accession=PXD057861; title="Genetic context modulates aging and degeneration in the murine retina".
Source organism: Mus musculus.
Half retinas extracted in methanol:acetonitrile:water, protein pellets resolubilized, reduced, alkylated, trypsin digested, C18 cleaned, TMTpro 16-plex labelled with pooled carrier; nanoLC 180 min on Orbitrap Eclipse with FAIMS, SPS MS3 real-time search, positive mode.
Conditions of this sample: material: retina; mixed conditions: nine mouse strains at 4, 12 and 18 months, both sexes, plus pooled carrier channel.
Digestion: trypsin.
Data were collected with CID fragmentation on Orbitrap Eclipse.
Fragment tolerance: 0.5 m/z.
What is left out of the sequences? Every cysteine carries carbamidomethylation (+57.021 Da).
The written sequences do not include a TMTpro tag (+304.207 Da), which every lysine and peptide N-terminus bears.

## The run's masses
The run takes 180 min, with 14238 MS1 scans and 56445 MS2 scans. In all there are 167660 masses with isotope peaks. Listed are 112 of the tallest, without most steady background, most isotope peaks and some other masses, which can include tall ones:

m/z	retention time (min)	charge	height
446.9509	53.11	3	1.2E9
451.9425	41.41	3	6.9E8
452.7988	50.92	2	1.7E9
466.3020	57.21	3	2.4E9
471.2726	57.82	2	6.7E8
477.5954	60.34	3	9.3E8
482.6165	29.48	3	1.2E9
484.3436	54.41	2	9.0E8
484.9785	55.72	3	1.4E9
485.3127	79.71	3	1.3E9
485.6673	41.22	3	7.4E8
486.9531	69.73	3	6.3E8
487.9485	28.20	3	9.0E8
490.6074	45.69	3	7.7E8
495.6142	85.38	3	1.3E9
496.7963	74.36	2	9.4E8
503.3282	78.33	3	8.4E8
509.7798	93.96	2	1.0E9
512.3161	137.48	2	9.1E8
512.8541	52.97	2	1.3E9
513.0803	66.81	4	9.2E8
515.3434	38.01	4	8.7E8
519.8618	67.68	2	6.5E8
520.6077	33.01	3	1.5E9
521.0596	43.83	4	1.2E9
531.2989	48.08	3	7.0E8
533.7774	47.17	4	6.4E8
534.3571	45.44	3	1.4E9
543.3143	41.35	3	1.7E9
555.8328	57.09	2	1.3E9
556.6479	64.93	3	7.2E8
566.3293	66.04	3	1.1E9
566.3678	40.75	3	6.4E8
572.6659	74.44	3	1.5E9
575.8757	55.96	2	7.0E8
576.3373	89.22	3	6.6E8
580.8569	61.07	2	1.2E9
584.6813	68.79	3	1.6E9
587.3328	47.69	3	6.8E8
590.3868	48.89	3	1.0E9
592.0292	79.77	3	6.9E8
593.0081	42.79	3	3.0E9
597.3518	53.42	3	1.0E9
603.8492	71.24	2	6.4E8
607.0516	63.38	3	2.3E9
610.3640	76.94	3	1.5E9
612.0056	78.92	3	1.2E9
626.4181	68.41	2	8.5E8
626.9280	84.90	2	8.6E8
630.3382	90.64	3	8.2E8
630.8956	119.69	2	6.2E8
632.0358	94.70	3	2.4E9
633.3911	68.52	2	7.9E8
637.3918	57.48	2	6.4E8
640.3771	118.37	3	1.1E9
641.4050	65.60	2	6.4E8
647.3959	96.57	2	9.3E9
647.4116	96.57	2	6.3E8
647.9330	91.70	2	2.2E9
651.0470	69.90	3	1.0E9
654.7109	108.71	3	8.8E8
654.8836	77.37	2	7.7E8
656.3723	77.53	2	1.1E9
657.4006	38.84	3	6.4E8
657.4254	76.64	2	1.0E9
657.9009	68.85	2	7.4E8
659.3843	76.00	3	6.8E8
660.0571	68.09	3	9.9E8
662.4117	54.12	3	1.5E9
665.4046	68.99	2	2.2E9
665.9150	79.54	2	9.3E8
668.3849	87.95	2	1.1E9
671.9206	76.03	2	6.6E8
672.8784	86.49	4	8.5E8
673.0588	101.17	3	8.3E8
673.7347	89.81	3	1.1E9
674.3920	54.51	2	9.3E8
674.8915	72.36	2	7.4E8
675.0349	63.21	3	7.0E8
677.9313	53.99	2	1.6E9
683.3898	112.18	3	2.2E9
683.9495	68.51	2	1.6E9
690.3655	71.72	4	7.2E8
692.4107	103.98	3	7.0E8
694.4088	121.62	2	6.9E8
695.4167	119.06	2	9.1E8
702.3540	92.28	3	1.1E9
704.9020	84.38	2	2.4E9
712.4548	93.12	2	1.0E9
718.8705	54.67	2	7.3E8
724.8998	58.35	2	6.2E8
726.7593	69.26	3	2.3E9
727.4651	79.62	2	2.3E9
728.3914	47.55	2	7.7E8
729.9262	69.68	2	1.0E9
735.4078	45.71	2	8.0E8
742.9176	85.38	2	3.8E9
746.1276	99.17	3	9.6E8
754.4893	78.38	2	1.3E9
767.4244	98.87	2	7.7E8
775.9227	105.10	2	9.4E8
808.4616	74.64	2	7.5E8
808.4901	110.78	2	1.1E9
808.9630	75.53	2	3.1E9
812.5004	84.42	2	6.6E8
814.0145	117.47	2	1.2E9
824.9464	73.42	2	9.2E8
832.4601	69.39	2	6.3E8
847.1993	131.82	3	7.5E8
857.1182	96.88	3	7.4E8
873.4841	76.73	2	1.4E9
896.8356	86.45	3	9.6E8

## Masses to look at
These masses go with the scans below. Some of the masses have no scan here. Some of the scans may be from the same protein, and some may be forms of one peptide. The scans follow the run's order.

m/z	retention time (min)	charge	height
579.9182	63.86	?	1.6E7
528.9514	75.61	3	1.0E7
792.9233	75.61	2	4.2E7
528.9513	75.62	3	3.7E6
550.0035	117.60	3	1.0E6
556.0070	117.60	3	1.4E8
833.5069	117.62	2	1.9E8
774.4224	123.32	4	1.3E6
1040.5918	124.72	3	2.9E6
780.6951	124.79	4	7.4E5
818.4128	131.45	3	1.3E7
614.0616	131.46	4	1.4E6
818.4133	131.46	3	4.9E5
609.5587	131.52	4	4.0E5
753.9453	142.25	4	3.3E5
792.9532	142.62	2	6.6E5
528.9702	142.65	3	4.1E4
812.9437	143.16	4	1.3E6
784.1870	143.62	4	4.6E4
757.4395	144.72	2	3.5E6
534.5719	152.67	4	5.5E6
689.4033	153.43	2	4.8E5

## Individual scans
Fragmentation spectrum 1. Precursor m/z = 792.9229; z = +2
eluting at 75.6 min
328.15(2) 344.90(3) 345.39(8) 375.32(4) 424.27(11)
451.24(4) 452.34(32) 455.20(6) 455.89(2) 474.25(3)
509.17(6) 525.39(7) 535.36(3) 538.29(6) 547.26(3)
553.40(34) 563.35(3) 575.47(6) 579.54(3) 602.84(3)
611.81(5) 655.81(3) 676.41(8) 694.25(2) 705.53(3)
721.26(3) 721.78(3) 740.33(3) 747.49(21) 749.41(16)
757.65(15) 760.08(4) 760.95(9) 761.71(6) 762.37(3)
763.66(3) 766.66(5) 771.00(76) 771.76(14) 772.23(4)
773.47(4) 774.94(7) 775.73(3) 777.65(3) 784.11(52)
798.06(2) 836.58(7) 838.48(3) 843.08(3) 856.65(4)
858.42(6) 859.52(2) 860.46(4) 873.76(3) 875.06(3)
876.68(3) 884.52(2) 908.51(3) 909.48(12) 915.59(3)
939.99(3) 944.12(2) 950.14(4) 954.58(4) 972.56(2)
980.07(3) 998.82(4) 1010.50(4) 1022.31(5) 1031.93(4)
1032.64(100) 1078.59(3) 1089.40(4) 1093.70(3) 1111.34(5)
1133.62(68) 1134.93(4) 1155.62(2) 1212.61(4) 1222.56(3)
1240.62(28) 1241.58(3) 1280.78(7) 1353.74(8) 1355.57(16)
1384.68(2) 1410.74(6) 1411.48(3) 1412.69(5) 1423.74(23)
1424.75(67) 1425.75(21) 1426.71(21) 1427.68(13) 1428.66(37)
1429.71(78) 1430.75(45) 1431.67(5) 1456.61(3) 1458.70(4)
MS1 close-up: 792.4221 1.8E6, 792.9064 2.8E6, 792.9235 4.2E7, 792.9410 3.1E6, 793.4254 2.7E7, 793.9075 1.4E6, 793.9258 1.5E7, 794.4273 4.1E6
Hits:
1) FTPVCTTELGR | 99%
From: Peroxiredoxin-6 (Prdx6, O08709)
Interpreted peaks:
y3 345.39
a1 424.27
b1 452.34
y4 474.25
a2 525.39
b2-H2O 535.36
b2 553.40
y6 676.41
b4 749.41
precursor-H2O++ 784.11
b5 909.48
b6 1010.50
y9 1032.64
b7-H2O 1093.70
y10 1133.62
b8-H2O 1222.56
b8 1240.62
b8 13C 1241.58
b9 1353.74
b10 1410.74

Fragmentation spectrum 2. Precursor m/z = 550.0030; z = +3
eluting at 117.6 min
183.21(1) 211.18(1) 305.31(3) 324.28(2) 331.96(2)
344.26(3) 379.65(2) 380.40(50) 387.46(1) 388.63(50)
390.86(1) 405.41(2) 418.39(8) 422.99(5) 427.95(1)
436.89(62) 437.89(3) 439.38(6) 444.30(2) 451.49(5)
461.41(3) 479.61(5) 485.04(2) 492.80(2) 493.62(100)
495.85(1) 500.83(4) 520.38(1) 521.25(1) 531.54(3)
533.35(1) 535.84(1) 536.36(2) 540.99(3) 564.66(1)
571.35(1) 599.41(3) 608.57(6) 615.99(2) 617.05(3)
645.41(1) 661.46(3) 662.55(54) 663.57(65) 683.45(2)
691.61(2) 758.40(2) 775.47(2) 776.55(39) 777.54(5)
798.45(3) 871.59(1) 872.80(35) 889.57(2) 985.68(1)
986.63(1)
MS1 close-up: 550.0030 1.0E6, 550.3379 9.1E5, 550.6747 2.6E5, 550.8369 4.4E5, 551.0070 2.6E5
Hits:
1) LPFPIIDD[Dehydrated]K | 55%
2) LPFPIID[Dehydrated]DK | 35%
Positional isomers that this scan does not fully resolve.
From: Peroxiredoxin-6 (Prdx6, O08709)
Interpreted peaks under the best match:
b4++ 380.40
y4++ 388.63
b1 418.39
b5++ 436.89
y1 451.49
b6++ 493.62
b8++ 599.41
y8++ 615.99
b3 662.55
y3 663.57
y4 776.55
y4 13C 777.54
b5 872.80
y5 889.57

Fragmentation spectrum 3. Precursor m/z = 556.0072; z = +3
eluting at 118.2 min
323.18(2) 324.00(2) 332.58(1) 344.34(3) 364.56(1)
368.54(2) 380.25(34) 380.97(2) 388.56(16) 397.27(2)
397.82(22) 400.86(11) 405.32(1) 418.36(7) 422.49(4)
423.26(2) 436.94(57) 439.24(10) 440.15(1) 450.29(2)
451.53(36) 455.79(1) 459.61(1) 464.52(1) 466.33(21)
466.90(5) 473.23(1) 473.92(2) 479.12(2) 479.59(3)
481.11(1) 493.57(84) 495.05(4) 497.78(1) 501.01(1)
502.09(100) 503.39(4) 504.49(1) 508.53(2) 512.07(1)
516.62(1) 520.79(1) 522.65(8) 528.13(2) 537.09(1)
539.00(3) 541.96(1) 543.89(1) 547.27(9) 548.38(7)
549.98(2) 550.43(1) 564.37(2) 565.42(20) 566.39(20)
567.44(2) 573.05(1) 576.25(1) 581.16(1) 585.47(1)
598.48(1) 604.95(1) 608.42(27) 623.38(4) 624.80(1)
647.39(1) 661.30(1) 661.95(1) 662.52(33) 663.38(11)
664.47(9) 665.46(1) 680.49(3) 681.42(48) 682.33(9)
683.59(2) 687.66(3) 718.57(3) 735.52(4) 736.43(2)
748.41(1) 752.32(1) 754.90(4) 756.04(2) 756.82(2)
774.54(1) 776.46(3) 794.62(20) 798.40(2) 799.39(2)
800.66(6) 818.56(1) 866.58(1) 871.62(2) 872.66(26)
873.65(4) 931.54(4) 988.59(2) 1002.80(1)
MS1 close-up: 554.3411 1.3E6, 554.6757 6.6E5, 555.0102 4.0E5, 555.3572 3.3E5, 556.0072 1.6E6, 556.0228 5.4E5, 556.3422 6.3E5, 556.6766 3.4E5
Hits:
1) LPFPIIDDK | 99%
From: Peroxiredoxin-6 (Prdx6, O08709)
Interpreted peaks:
b4++ 380.25
y4++ 397.82
b1 418.36
b5++ 436.94
y1 451.53
b6++ 493.57
y2 566.39
b8++ 608.42
b3 662.52
b3 13C 663.38
y3 681.42
y3 13C 682.33
y4 794.62
b5 872.66
b5 13C 873.65

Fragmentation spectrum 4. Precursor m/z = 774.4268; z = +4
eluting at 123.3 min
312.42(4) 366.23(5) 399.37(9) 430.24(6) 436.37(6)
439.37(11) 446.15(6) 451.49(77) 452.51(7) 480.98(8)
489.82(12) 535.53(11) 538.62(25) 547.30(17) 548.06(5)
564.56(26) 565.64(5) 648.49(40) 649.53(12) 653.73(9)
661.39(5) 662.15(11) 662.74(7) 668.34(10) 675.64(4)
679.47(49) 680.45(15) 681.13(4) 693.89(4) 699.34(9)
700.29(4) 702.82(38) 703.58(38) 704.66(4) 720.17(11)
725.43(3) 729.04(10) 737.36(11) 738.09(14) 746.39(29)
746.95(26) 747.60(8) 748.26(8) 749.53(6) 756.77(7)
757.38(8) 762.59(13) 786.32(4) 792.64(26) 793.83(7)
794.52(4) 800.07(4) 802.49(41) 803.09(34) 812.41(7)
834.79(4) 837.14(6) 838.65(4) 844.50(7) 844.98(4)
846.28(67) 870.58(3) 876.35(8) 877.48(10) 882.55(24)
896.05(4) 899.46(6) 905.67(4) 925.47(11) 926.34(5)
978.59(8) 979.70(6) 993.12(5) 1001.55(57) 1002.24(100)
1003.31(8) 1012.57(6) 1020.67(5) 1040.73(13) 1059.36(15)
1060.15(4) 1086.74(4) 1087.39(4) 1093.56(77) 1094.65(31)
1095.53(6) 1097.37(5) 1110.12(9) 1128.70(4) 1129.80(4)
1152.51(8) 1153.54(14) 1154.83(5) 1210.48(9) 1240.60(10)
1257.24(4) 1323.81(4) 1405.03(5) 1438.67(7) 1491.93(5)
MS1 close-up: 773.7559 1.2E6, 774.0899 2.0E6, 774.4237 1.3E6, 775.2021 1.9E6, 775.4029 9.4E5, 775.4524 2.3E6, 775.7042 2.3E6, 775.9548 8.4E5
Hits:
1) MVITQTDPDVSPGTTNLDIIDLK | 99%
From: MAM domain-containing glycosylphosphatidylinositol anchor protein 2 (Mdga2, P60755)
Interpreted peaks:
b1 436.37
b5++ 439.37
y1 451.49
y1 13C 452.51
b2 535.53
y2 564.56
y2 13C 565.64
b3 648.49
b3 13C 649.53
y3 679.47
y3 13C 680.45
b11++ 746.39
b4 749.53
y4 792.64
y4 13C 793.83
y12++ 802.49
y13++ 846.28
b5 877.48
y5 905.67
b6 978.59
b6 13C 979.70
y16++ 1001.55
y6 1020.67
y17++ 1059.36
b7 1093.56
b7 13C 1094.65
b19++ 1152.51
b11 1491.93

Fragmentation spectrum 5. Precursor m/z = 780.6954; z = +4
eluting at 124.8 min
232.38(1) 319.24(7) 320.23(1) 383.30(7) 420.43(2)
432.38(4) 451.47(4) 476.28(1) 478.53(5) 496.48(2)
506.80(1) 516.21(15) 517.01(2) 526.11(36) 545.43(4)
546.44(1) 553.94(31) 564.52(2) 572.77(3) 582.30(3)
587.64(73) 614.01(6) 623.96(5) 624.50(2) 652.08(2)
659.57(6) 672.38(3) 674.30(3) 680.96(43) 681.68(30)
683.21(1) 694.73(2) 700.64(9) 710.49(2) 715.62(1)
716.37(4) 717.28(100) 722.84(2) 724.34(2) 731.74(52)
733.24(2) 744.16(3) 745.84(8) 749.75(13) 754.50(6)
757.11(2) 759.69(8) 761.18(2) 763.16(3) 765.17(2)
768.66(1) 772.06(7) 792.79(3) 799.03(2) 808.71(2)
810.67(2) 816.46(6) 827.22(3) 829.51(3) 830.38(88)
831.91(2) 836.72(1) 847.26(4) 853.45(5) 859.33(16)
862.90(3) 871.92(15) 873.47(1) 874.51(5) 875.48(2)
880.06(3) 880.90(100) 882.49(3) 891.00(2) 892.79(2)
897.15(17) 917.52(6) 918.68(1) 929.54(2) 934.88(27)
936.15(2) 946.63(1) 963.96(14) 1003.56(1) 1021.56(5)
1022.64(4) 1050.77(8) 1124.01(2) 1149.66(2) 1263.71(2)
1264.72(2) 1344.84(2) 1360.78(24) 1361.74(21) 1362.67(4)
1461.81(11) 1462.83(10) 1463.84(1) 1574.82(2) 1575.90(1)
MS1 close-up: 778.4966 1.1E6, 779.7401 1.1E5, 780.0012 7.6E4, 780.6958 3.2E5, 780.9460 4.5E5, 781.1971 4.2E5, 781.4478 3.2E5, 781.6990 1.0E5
Hits:
1) DKVVPVADIITPNQFEAELLSGR | 99%
From: Pyridoxal kinase (Pdxk, Q8K183)
Interpreted peaks:
y3 319.24
y4 432.38
b4++ 526.11
y5 545.43
y5 13C 546.44
b7++ 659.57
y12++ 680.96
b8++ 717.28
y13++ 731.74
b10++ 830.38
b11-H2O++ or b11-NH3++ 871.92
y8 874.51
y8 13C 875.48
b11++ 880.90
y9 1021.56
y9 13C 1022.64
b4 1050.77
y11 1263.71
y12 1360.78
y12 13C 1361.74
y13 1461.81
y13 13C 1462.83

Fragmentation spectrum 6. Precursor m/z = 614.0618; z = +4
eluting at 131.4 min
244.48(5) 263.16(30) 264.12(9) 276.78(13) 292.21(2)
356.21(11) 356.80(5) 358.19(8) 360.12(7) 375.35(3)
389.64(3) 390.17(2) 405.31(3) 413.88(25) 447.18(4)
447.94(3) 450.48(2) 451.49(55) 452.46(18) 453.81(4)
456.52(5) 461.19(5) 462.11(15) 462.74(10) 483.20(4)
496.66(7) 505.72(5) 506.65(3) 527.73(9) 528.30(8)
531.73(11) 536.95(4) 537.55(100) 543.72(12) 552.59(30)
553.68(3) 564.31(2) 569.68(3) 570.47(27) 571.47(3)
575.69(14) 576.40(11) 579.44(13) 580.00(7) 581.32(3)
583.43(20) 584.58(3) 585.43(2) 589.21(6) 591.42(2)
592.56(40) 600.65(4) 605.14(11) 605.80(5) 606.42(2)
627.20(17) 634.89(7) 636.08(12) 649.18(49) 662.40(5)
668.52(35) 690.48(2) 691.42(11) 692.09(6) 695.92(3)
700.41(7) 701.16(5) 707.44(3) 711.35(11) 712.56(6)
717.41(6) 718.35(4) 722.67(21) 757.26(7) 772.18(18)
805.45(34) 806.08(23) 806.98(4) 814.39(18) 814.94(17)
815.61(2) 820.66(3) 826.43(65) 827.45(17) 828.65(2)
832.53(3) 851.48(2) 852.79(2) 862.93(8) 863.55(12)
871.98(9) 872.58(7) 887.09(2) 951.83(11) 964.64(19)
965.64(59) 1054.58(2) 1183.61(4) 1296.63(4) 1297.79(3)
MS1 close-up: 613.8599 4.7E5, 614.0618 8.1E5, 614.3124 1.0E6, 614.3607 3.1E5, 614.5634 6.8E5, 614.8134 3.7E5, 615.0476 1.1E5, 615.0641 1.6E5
Hits:
1) FMQDPMEIFVDDETK | 99%
From: Spliceosome RNA helicase Ddx39b (Ddx39b, Q9Z1N5)
Interpreted peaks:
y2++ 276.78
b4++ 413.88
y1 451.49
y2 552.59
y2 13C 553.68
y7-H2O++ 570.47
y7++ 579.44
b2 583.43
b2 13C 584.58
b7++ 592.56
y8-H2O++ 627.20
y8++ 636.08
b8++ 649.18
b9++ 722.67
b10++ 772.18
y11++ 814.39
b4 826.43
b4 13C 827.45
y12++ 871.98
b12++ 887.09
b13++ 951.83
b6 1054.58
b7 1183.61

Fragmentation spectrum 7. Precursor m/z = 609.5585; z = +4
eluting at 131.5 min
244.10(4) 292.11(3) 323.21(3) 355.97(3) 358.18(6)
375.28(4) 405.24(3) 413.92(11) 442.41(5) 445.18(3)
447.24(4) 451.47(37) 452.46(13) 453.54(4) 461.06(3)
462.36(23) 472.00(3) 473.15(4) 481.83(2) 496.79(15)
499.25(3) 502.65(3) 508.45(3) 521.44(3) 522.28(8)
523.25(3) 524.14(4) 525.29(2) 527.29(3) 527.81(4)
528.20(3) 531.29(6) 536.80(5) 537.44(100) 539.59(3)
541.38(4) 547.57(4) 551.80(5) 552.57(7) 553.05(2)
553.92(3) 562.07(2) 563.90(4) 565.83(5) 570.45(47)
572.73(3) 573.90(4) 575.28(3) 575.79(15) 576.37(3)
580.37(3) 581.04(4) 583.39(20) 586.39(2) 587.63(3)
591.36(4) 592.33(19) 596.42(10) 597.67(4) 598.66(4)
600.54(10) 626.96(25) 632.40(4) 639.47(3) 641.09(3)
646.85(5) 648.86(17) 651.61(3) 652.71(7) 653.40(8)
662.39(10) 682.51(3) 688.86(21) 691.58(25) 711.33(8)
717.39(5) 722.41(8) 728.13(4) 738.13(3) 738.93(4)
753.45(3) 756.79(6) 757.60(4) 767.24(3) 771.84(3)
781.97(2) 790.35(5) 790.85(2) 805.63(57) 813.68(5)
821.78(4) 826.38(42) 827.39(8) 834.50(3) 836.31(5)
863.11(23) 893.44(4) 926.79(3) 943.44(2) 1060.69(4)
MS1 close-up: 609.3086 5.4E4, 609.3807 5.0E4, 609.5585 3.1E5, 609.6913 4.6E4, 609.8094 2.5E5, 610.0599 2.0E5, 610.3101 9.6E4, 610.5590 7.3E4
Hits:
1) FMQDPMEIFVDD[Dehydrated]ETK | 35%
2) FMQDPMEIFVD[Dehydrated]DETK | 35%
3) FMQDPMEIFVDDE[Dehydrated]TK | 15%
Positional isomers that this scan does not fully resolve.
From: Spliceosome RNA helicase Ddx39b (Ddx39b, Q9Z1N5)
Interpreted peaks under the best match:
b4++ 413.92
y1 451.47
b5++ 462.36
y6++ 496.79
y2 552.57
y7++ 570.45
b2 583.39
b7++ 592.33
y8++ 626.96
b8++ 648.86
y9++ 691.58
b9++ 722.41
y11++ 805.63
b4 826.38
b4 13C 827.39
y12++ 863.11
y5 893.44

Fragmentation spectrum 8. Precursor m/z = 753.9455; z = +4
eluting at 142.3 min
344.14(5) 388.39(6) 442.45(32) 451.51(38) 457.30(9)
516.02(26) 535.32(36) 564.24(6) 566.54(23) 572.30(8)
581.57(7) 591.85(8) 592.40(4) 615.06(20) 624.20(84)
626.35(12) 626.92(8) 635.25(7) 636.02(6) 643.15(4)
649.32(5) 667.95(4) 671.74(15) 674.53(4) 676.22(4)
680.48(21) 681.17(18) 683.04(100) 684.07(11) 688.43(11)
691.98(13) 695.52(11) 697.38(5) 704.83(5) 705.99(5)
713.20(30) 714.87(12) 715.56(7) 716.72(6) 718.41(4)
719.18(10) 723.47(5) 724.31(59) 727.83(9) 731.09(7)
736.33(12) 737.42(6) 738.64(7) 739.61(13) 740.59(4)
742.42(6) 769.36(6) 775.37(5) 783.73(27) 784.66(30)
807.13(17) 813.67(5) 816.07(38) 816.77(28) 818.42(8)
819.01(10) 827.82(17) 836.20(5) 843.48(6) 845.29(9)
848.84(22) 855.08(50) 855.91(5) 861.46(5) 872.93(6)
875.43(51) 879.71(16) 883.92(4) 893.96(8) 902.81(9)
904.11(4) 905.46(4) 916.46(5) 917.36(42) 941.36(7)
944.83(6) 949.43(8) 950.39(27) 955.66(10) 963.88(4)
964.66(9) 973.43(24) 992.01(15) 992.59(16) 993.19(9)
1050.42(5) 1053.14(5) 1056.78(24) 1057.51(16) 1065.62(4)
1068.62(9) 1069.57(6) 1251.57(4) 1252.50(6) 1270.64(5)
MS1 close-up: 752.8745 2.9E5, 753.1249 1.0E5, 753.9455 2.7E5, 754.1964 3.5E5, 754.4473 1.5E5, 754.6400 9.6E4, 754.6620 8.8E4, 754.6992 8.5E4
Hits:
1) LYSTWIGGSILASLDTFKK | 99%
From: Beta-centractin (Actr1b, Q8R5C5) (or a close relative)
Interpreted peaks:
y2++ 442.45
y1 451.51
y3++ 516.02
y4++ 566.54
y5++ or y12-H2O+++ 624.20
b9-H2O++ 626.35
y6++ 680.48
b10-H2O++ 683.04
b10++ 691.98
y7++ 724.31
b11-H2O++ 739.61
b4 769.36
y9-H2O++ 807.13
y9++ 816.07
b13++ 827.82
b5 955.66
y13++ 973.43
b16++ 992.01
b17-H2O++ 1056.78
b17++ 1065.62
b6 1068.62
b6 13C 1069.57

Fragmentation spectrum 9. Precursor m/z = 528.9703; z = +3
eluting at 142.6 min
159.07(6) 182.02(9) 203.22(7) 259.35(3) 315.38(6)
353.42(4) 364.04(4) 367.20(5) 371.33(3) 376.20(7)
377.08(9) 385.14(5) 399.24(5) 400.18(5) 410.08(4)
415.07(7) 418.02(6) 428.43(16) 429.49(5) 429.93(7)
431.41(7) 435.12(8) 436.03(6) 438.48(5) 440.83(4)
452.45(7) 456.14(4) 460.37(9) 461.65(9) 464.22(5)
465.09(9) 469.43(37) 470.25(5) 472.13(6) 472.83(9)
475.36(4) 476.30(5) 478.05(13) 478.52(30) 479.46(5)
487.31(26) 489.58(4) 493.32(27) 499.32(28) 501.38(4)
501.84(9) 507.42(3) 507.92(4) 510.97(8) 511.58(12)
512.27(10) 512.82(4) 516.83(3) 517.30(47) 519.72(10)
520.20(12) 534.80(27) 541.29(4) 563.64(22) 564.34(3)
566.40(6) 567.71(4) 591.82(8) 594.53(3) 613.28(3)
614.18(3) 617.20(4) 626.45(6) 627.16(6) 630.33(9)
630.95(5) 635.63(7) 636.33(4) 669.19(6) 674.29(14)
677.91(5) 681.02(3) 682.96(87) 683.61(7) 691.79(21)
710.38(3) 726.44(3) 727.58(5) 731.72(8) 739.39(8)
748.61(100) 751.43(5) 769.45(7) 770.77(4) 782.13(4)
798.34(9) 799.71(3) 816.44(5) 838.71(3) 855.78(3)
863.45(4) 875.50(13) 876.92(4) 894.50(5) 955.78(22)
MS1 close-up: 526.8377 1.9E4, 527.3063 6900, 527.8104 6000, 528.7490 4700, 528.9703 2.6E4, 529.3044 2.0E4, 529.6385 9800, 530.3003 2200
Hits:
1) LYSTWIGGSILA | 90%
From: Beta-centractin (Actr1b, Q8R5C5) (or a close relative)
Interpreted peaks:
W immonium 159.07
y2 203.22
y5 460.37
b5++ 478.52
y6 517.30
b6++ 534.80
b7++ 563.64
b8++ 591.82
y7 630.33
b10-H2O++ 682.96
b10++ 691.79
b11++ 748.61
b4 769.45
y8 816.44

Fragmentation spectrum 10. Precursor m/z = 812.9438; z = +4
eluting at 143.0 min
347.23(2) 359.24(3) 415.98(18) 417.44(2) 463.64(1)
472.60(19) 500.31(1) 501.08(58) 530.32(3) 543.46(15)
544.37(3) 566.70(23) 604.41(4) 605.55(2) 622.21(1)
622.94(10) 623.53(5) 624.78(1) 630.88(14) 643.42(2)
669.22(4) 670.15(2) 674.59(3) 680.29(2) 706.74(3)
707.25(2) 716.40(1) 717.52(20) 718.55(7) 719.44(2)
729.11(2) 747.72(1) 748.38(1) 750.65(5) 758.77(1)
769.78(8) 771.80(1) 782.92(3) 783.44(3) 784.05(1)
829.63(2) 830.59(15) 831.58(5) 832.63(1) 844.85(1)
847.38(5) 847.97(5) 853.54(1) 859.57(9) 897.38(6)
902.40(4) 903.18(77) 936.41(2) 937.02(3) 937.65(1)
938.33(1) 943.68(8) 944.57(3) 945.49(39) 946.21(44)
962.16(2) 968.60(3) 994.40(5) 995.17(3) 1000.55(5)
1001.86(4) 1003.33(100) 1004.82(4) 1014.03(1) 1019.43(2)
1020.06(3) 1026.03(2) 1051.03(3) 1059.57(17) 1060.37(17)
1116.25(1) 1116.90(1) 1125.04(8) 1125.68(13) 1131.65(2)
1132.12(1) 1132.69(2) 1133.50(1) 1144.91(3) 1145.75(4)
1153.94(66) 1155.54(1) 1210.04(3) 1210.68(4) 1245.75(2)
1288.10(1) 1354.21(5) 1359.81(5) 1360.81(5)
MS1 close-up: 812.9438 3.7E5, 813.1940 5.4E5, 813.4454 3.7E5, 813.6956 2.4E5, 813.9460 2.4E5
Hits:
1) DLAILLGMLDPVEKDDNNMPVTAR | 99%
From: Peroxiredoxin-6 (Prdx6, O08709)
Interpreted peaks:
y3 347.23
b5++ 415.98
b6++ 472.60
b7++ 501.08
y5 543.46
y5 13C 544.37
b8++ or y10++ 566.70
b3 604.41
b3 13C 605.55
b9++ 622.94
y14+++ 630.88
y6 674.59
b4 717.52
b4 13C 718.55
y18+++ or b12-H2O++ 769.78
y11++ 782.92
b5 830.59
b5 13C 831.58
y8 902.40
b6 943.68
b6 13C 944.57
y14++ 945.49
y15++ 1003.33
y16++ or b14++ 1059.57
y17++ 1125.04
b8 1131.65
y10 1132.69
y10 13C 1133.50
y18++ 1153.94
b10 1359.81
b10 13C 1360.81

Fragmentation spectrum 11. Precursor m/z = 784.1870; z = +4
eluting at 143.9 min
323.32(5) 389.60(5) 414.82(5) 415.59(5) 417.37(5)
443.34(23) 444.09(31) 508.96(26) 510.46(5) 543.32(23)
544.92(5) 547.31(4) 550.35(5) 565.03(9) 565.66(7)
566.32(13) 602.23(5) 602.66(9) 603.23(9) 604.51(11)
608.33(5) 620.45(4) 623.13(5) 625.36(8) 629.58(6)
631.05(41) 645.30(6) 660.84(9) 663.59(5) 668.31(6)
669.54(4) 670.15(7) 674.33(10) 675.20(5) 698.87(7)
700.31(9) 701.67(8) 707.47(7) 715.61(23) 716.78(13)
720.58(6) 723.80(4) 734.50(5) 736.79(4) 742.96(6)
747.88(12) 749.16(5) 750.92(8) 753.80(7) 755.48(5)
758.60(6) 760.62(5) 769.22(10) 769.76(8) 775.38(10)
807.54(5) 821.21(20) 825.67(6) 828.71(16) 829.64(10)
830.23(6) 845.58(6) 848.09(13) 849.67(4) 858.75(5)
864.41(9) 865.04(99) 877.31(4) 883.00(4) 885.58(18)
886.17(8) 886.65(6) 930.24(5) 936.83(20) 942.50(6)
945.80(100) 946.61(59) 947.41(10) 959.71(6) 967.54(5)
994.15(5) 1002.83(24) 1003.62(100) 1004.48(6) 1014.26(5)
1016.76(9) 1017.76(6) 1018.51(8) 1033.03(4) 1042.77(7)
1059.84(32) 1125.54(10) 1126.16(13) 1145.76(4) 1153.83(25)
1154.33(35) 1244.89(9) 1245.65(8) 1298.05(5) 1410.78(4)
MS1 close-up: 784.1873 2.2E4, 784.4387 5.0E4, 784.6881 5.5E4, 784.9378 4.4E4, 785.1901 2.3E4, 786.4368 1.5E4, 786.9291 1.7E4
Compared with scan 10, this peptide measures about 115.03 Da lighter. Shared peaks include that scan's y5, y6, y14++, y14+++, y17++ and y18++. Moved by the same mass: that scan's b4 to 602.66 (b3 here), b5 to 715.61 (b4 here), b6 to 828.71 (b5 here), b8 to 1016.76 (b7 here), b10 to 1244.89 (b9 here).
Hits:
1) LAILLGMLDPVEKDDNNMPVTAR | 99%
From: Peroxiredoxin-6 (Prdx6, O08709)
Interpreted peaks:
y5 543.32
b3 602.66
y14+++ 631.05
y6 674.33
y6 13C 675.20
b4 715.61
b4 13C 716.78
y18+++ 769.76
b5 828.71
b5 13C 829.64
b6 885.58
y14++ 945.80
b7 1016.76
b7 13C 1017.76
y16++ 1059.84
y17++ 1125.54
y18++ 1153.83
b9 1244.89

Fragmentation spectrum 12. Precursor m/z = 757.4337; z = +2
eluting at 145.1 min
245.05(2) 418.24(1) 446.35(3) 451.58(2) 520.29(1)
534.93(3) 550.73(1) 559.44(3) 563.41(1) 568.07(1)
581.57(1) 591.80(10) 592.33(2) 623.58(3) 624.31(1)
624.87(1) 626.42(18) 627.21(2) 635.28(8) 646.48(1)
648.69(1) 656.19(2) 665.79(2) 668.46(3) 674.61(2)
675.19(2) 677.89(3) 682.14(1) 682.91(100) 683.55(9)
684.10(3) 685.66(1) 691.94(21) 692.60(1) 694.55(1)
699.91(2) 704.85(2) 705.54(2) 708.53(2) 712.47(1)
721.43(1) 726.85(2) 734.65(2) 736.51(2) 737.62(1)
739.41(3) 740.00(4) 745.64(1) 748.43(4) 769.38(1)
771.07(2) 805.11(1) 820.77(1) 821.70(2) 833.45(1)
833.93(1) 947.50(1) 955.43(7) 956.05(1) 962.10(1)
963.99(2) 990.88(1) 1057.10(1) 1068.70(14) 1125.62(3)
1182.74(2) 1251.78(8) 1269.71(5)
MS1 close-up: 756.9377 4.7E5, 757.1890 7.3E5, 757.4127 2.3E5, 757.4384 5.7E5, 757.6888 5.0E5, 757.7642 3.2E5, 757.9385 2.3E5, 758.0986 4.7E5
Hits:
1) LYSTWIGGSIL | 90%
From: Beta-centractin (Actr1b, Q8R5C5) (or a close relative)
Interpreted peaks:
y5 446.35
y6 559.44
b3 668.46
precursor-H2O++ 748.43
b5 955.43
b6 1068.70
b7 1125.62
b9-H2O 1251.78
b9 1269.71

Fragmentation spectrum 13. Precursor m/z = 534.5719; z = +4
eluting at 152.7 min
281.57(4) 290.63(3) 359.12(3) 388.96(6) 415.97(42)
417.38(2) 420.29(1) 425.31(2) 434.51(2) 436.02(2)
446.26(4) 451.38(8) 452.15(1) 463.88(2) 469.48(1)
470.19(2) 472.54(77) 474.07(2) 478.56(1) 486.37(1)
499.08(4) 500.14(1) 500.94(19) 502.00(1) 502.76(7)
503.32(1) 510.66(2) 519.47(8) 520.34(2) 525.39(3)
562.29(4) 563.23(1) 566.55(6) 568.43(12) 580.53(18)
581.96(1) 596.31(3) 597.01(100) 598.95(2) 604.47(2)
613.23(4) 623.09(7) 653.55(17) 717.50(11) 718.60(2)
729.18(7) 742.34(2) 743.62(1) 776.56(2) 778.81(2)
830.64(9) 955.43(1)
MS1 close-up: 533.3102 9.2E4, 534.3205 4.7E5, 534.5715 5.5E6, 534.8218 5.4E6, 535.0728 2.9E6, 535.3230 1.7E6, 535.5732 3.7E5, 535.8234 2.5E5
Against scan 10, this peptide measures about 1113.49 Da lighter. The peaks in common include that scan's b4, b5, b5++, b6++, b7++ and b9++. Moved by the same mass, divided by the ion's charge: scan 10's y14++ to 388.96 (y4++ here), y17++ to 568.43 (y7++ here), y18++ to 597.01 (y8++ here).
Hits:
1) DLAILLGMLDPVEK | 99%
From: Peroxiredoxin-6 (Prdx6, O08709)
Interpreted peaks:
y4++ 388.96
b5++ 415.97
y1 451.38
b6++ 472.54
b7++ 500.94
b8++ 566.55
y7++ 568.43
y2 580.53
y8++ 597.01
b9++ 623.09
y9++ 653.55
b4 717.50
b4 13C 718.60
b11++ 729.18
b12++ 778.81
b5 830.64

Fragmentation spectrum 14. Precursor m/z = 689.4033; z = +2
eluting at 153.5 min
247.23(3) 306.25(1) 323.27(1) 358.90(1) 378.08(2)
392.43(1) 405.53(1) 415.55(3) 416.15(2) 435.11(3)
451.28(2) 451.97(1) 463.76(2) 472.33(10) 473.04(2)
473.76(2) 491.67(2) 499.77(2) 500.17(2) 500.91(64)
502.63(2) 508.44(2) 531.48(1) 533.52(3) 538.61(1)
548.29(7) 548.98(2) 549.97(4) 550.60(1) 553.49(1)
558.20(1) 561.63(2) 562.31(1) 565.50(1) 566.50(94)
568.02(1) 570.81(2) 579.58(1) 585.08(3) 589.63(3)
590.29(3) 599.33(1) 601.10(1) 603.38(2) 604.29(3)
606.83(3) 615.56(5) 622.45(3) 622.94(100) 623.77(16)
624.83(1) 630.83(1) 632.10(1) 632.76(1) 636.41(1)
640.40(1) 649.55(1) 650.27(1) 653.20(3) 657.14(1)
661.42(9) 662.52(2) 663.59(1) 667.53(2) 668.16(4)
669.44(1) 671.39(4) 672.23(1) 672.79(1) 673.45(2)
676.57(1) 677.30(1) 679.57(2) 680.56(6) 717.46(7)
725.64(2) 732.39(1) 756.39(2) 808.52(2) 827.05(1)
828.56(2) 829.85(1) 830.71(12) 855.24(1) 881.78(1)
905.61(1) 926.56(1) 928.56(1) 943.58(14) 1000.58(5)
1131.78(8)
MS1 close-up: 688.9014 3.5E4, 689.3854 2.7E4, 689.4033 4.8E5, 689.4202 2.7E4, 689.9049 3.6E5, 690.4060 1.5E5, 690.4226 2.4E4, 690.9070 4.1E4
Compared with scan 10, the neutral mass is about 1870.95 Da lighter. The peaks in common include scan 10's b3, b4, b5, b6 and b8.
Hits:
1) DLAILLGMLD | 90%
From: Peroxiredoxin-6 (Prdx6, O08709)
Interpreted peaks:
y2 247.23
y4 435.11
b2 533.52
y5 548.29
b3 604.29
y6 661.42
y6 13C 662.52
precursor-H2O++ 680.56
b4 717.46
b5 830.71
b6 943.58
b7 1000.58
b8 1131.78

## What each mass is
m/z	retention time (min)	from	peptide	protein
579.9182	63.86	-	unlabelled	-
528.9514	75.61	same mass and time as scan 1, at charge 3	FTPVCTTELGR	Prdx6
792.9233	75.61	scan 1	FTPVCTTELGR	Prdx6
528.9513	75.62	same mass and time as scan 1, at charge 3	FTPVCTTELGR	Prdx6
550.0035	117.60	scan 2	LPFPIIDD[Dehydrated]K (site uncertain)	Prdx6
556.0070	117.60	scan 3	LPFPIIDDK	Prdx6
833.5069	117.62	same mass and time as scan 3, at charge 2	LPFPIIDDK	Prdx6
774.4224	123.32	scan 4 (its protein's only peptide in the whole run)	MVITQTDPDVSPGTTNLDIIDLK	Mdga2 (rests on one peptide)
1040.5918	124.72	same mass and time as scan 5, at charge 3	DKVVPVADIITPNQFEAELLSGR	Pdxk
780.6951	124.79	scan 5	DKVVPVADIITPNQFEAELLSGR	Pdxk
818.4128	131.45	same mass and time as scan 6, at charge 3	FMQDPMEIFVDDETK	Ddx39b
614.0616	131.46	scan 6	FMQDPMEIFVDDETK	Ddx39b
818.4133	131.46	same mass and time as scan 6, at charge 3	FMQDPMEIFVDDETK	Ddx39b
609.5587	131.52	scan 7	FMQDPMEIFVDD[Dehydrated]ETK (site uncertain)	Ddx39b
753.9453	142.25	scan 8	LYSTWIGGSILASLDTFKK	Actr1b (or a close relative)
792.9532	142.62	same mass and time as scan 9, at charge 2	LYSTWIGGSILA	Actr1b (or a close relative)
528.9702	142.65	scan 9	LYSTWIGGSILA	Actr1b (or a close relative)
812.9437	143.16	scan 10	DLAILLGMLDPVEKDDNNMPVTAR	Prdx6
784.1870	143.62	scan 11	LAILLGMLDPVEKDDNNMPVTAR	Prdx6
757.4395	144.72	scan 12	LYSTWIGGSIL	Actr1b (or a close relative)
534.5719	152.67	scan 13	DLAILLGMLDPVEK	Prdx6
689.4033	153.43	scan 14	DLAILLGMLD	Prdx6

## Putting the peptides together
- Scans 1, 2, 3, 10, 11, 13 and 14: 6 peptides of Peroxiredoxin-6 (Prdx6, O08709). These scans cover residues 43-53, 98-106 and 109-132 of its 224 residues.
- Scans 8, 9 and 12: 3 peptides of Beta-centractin (Actr1b, Q8R5C5). These scans cover residues 337-355 of its 376 residues. Each could also come from a close relative.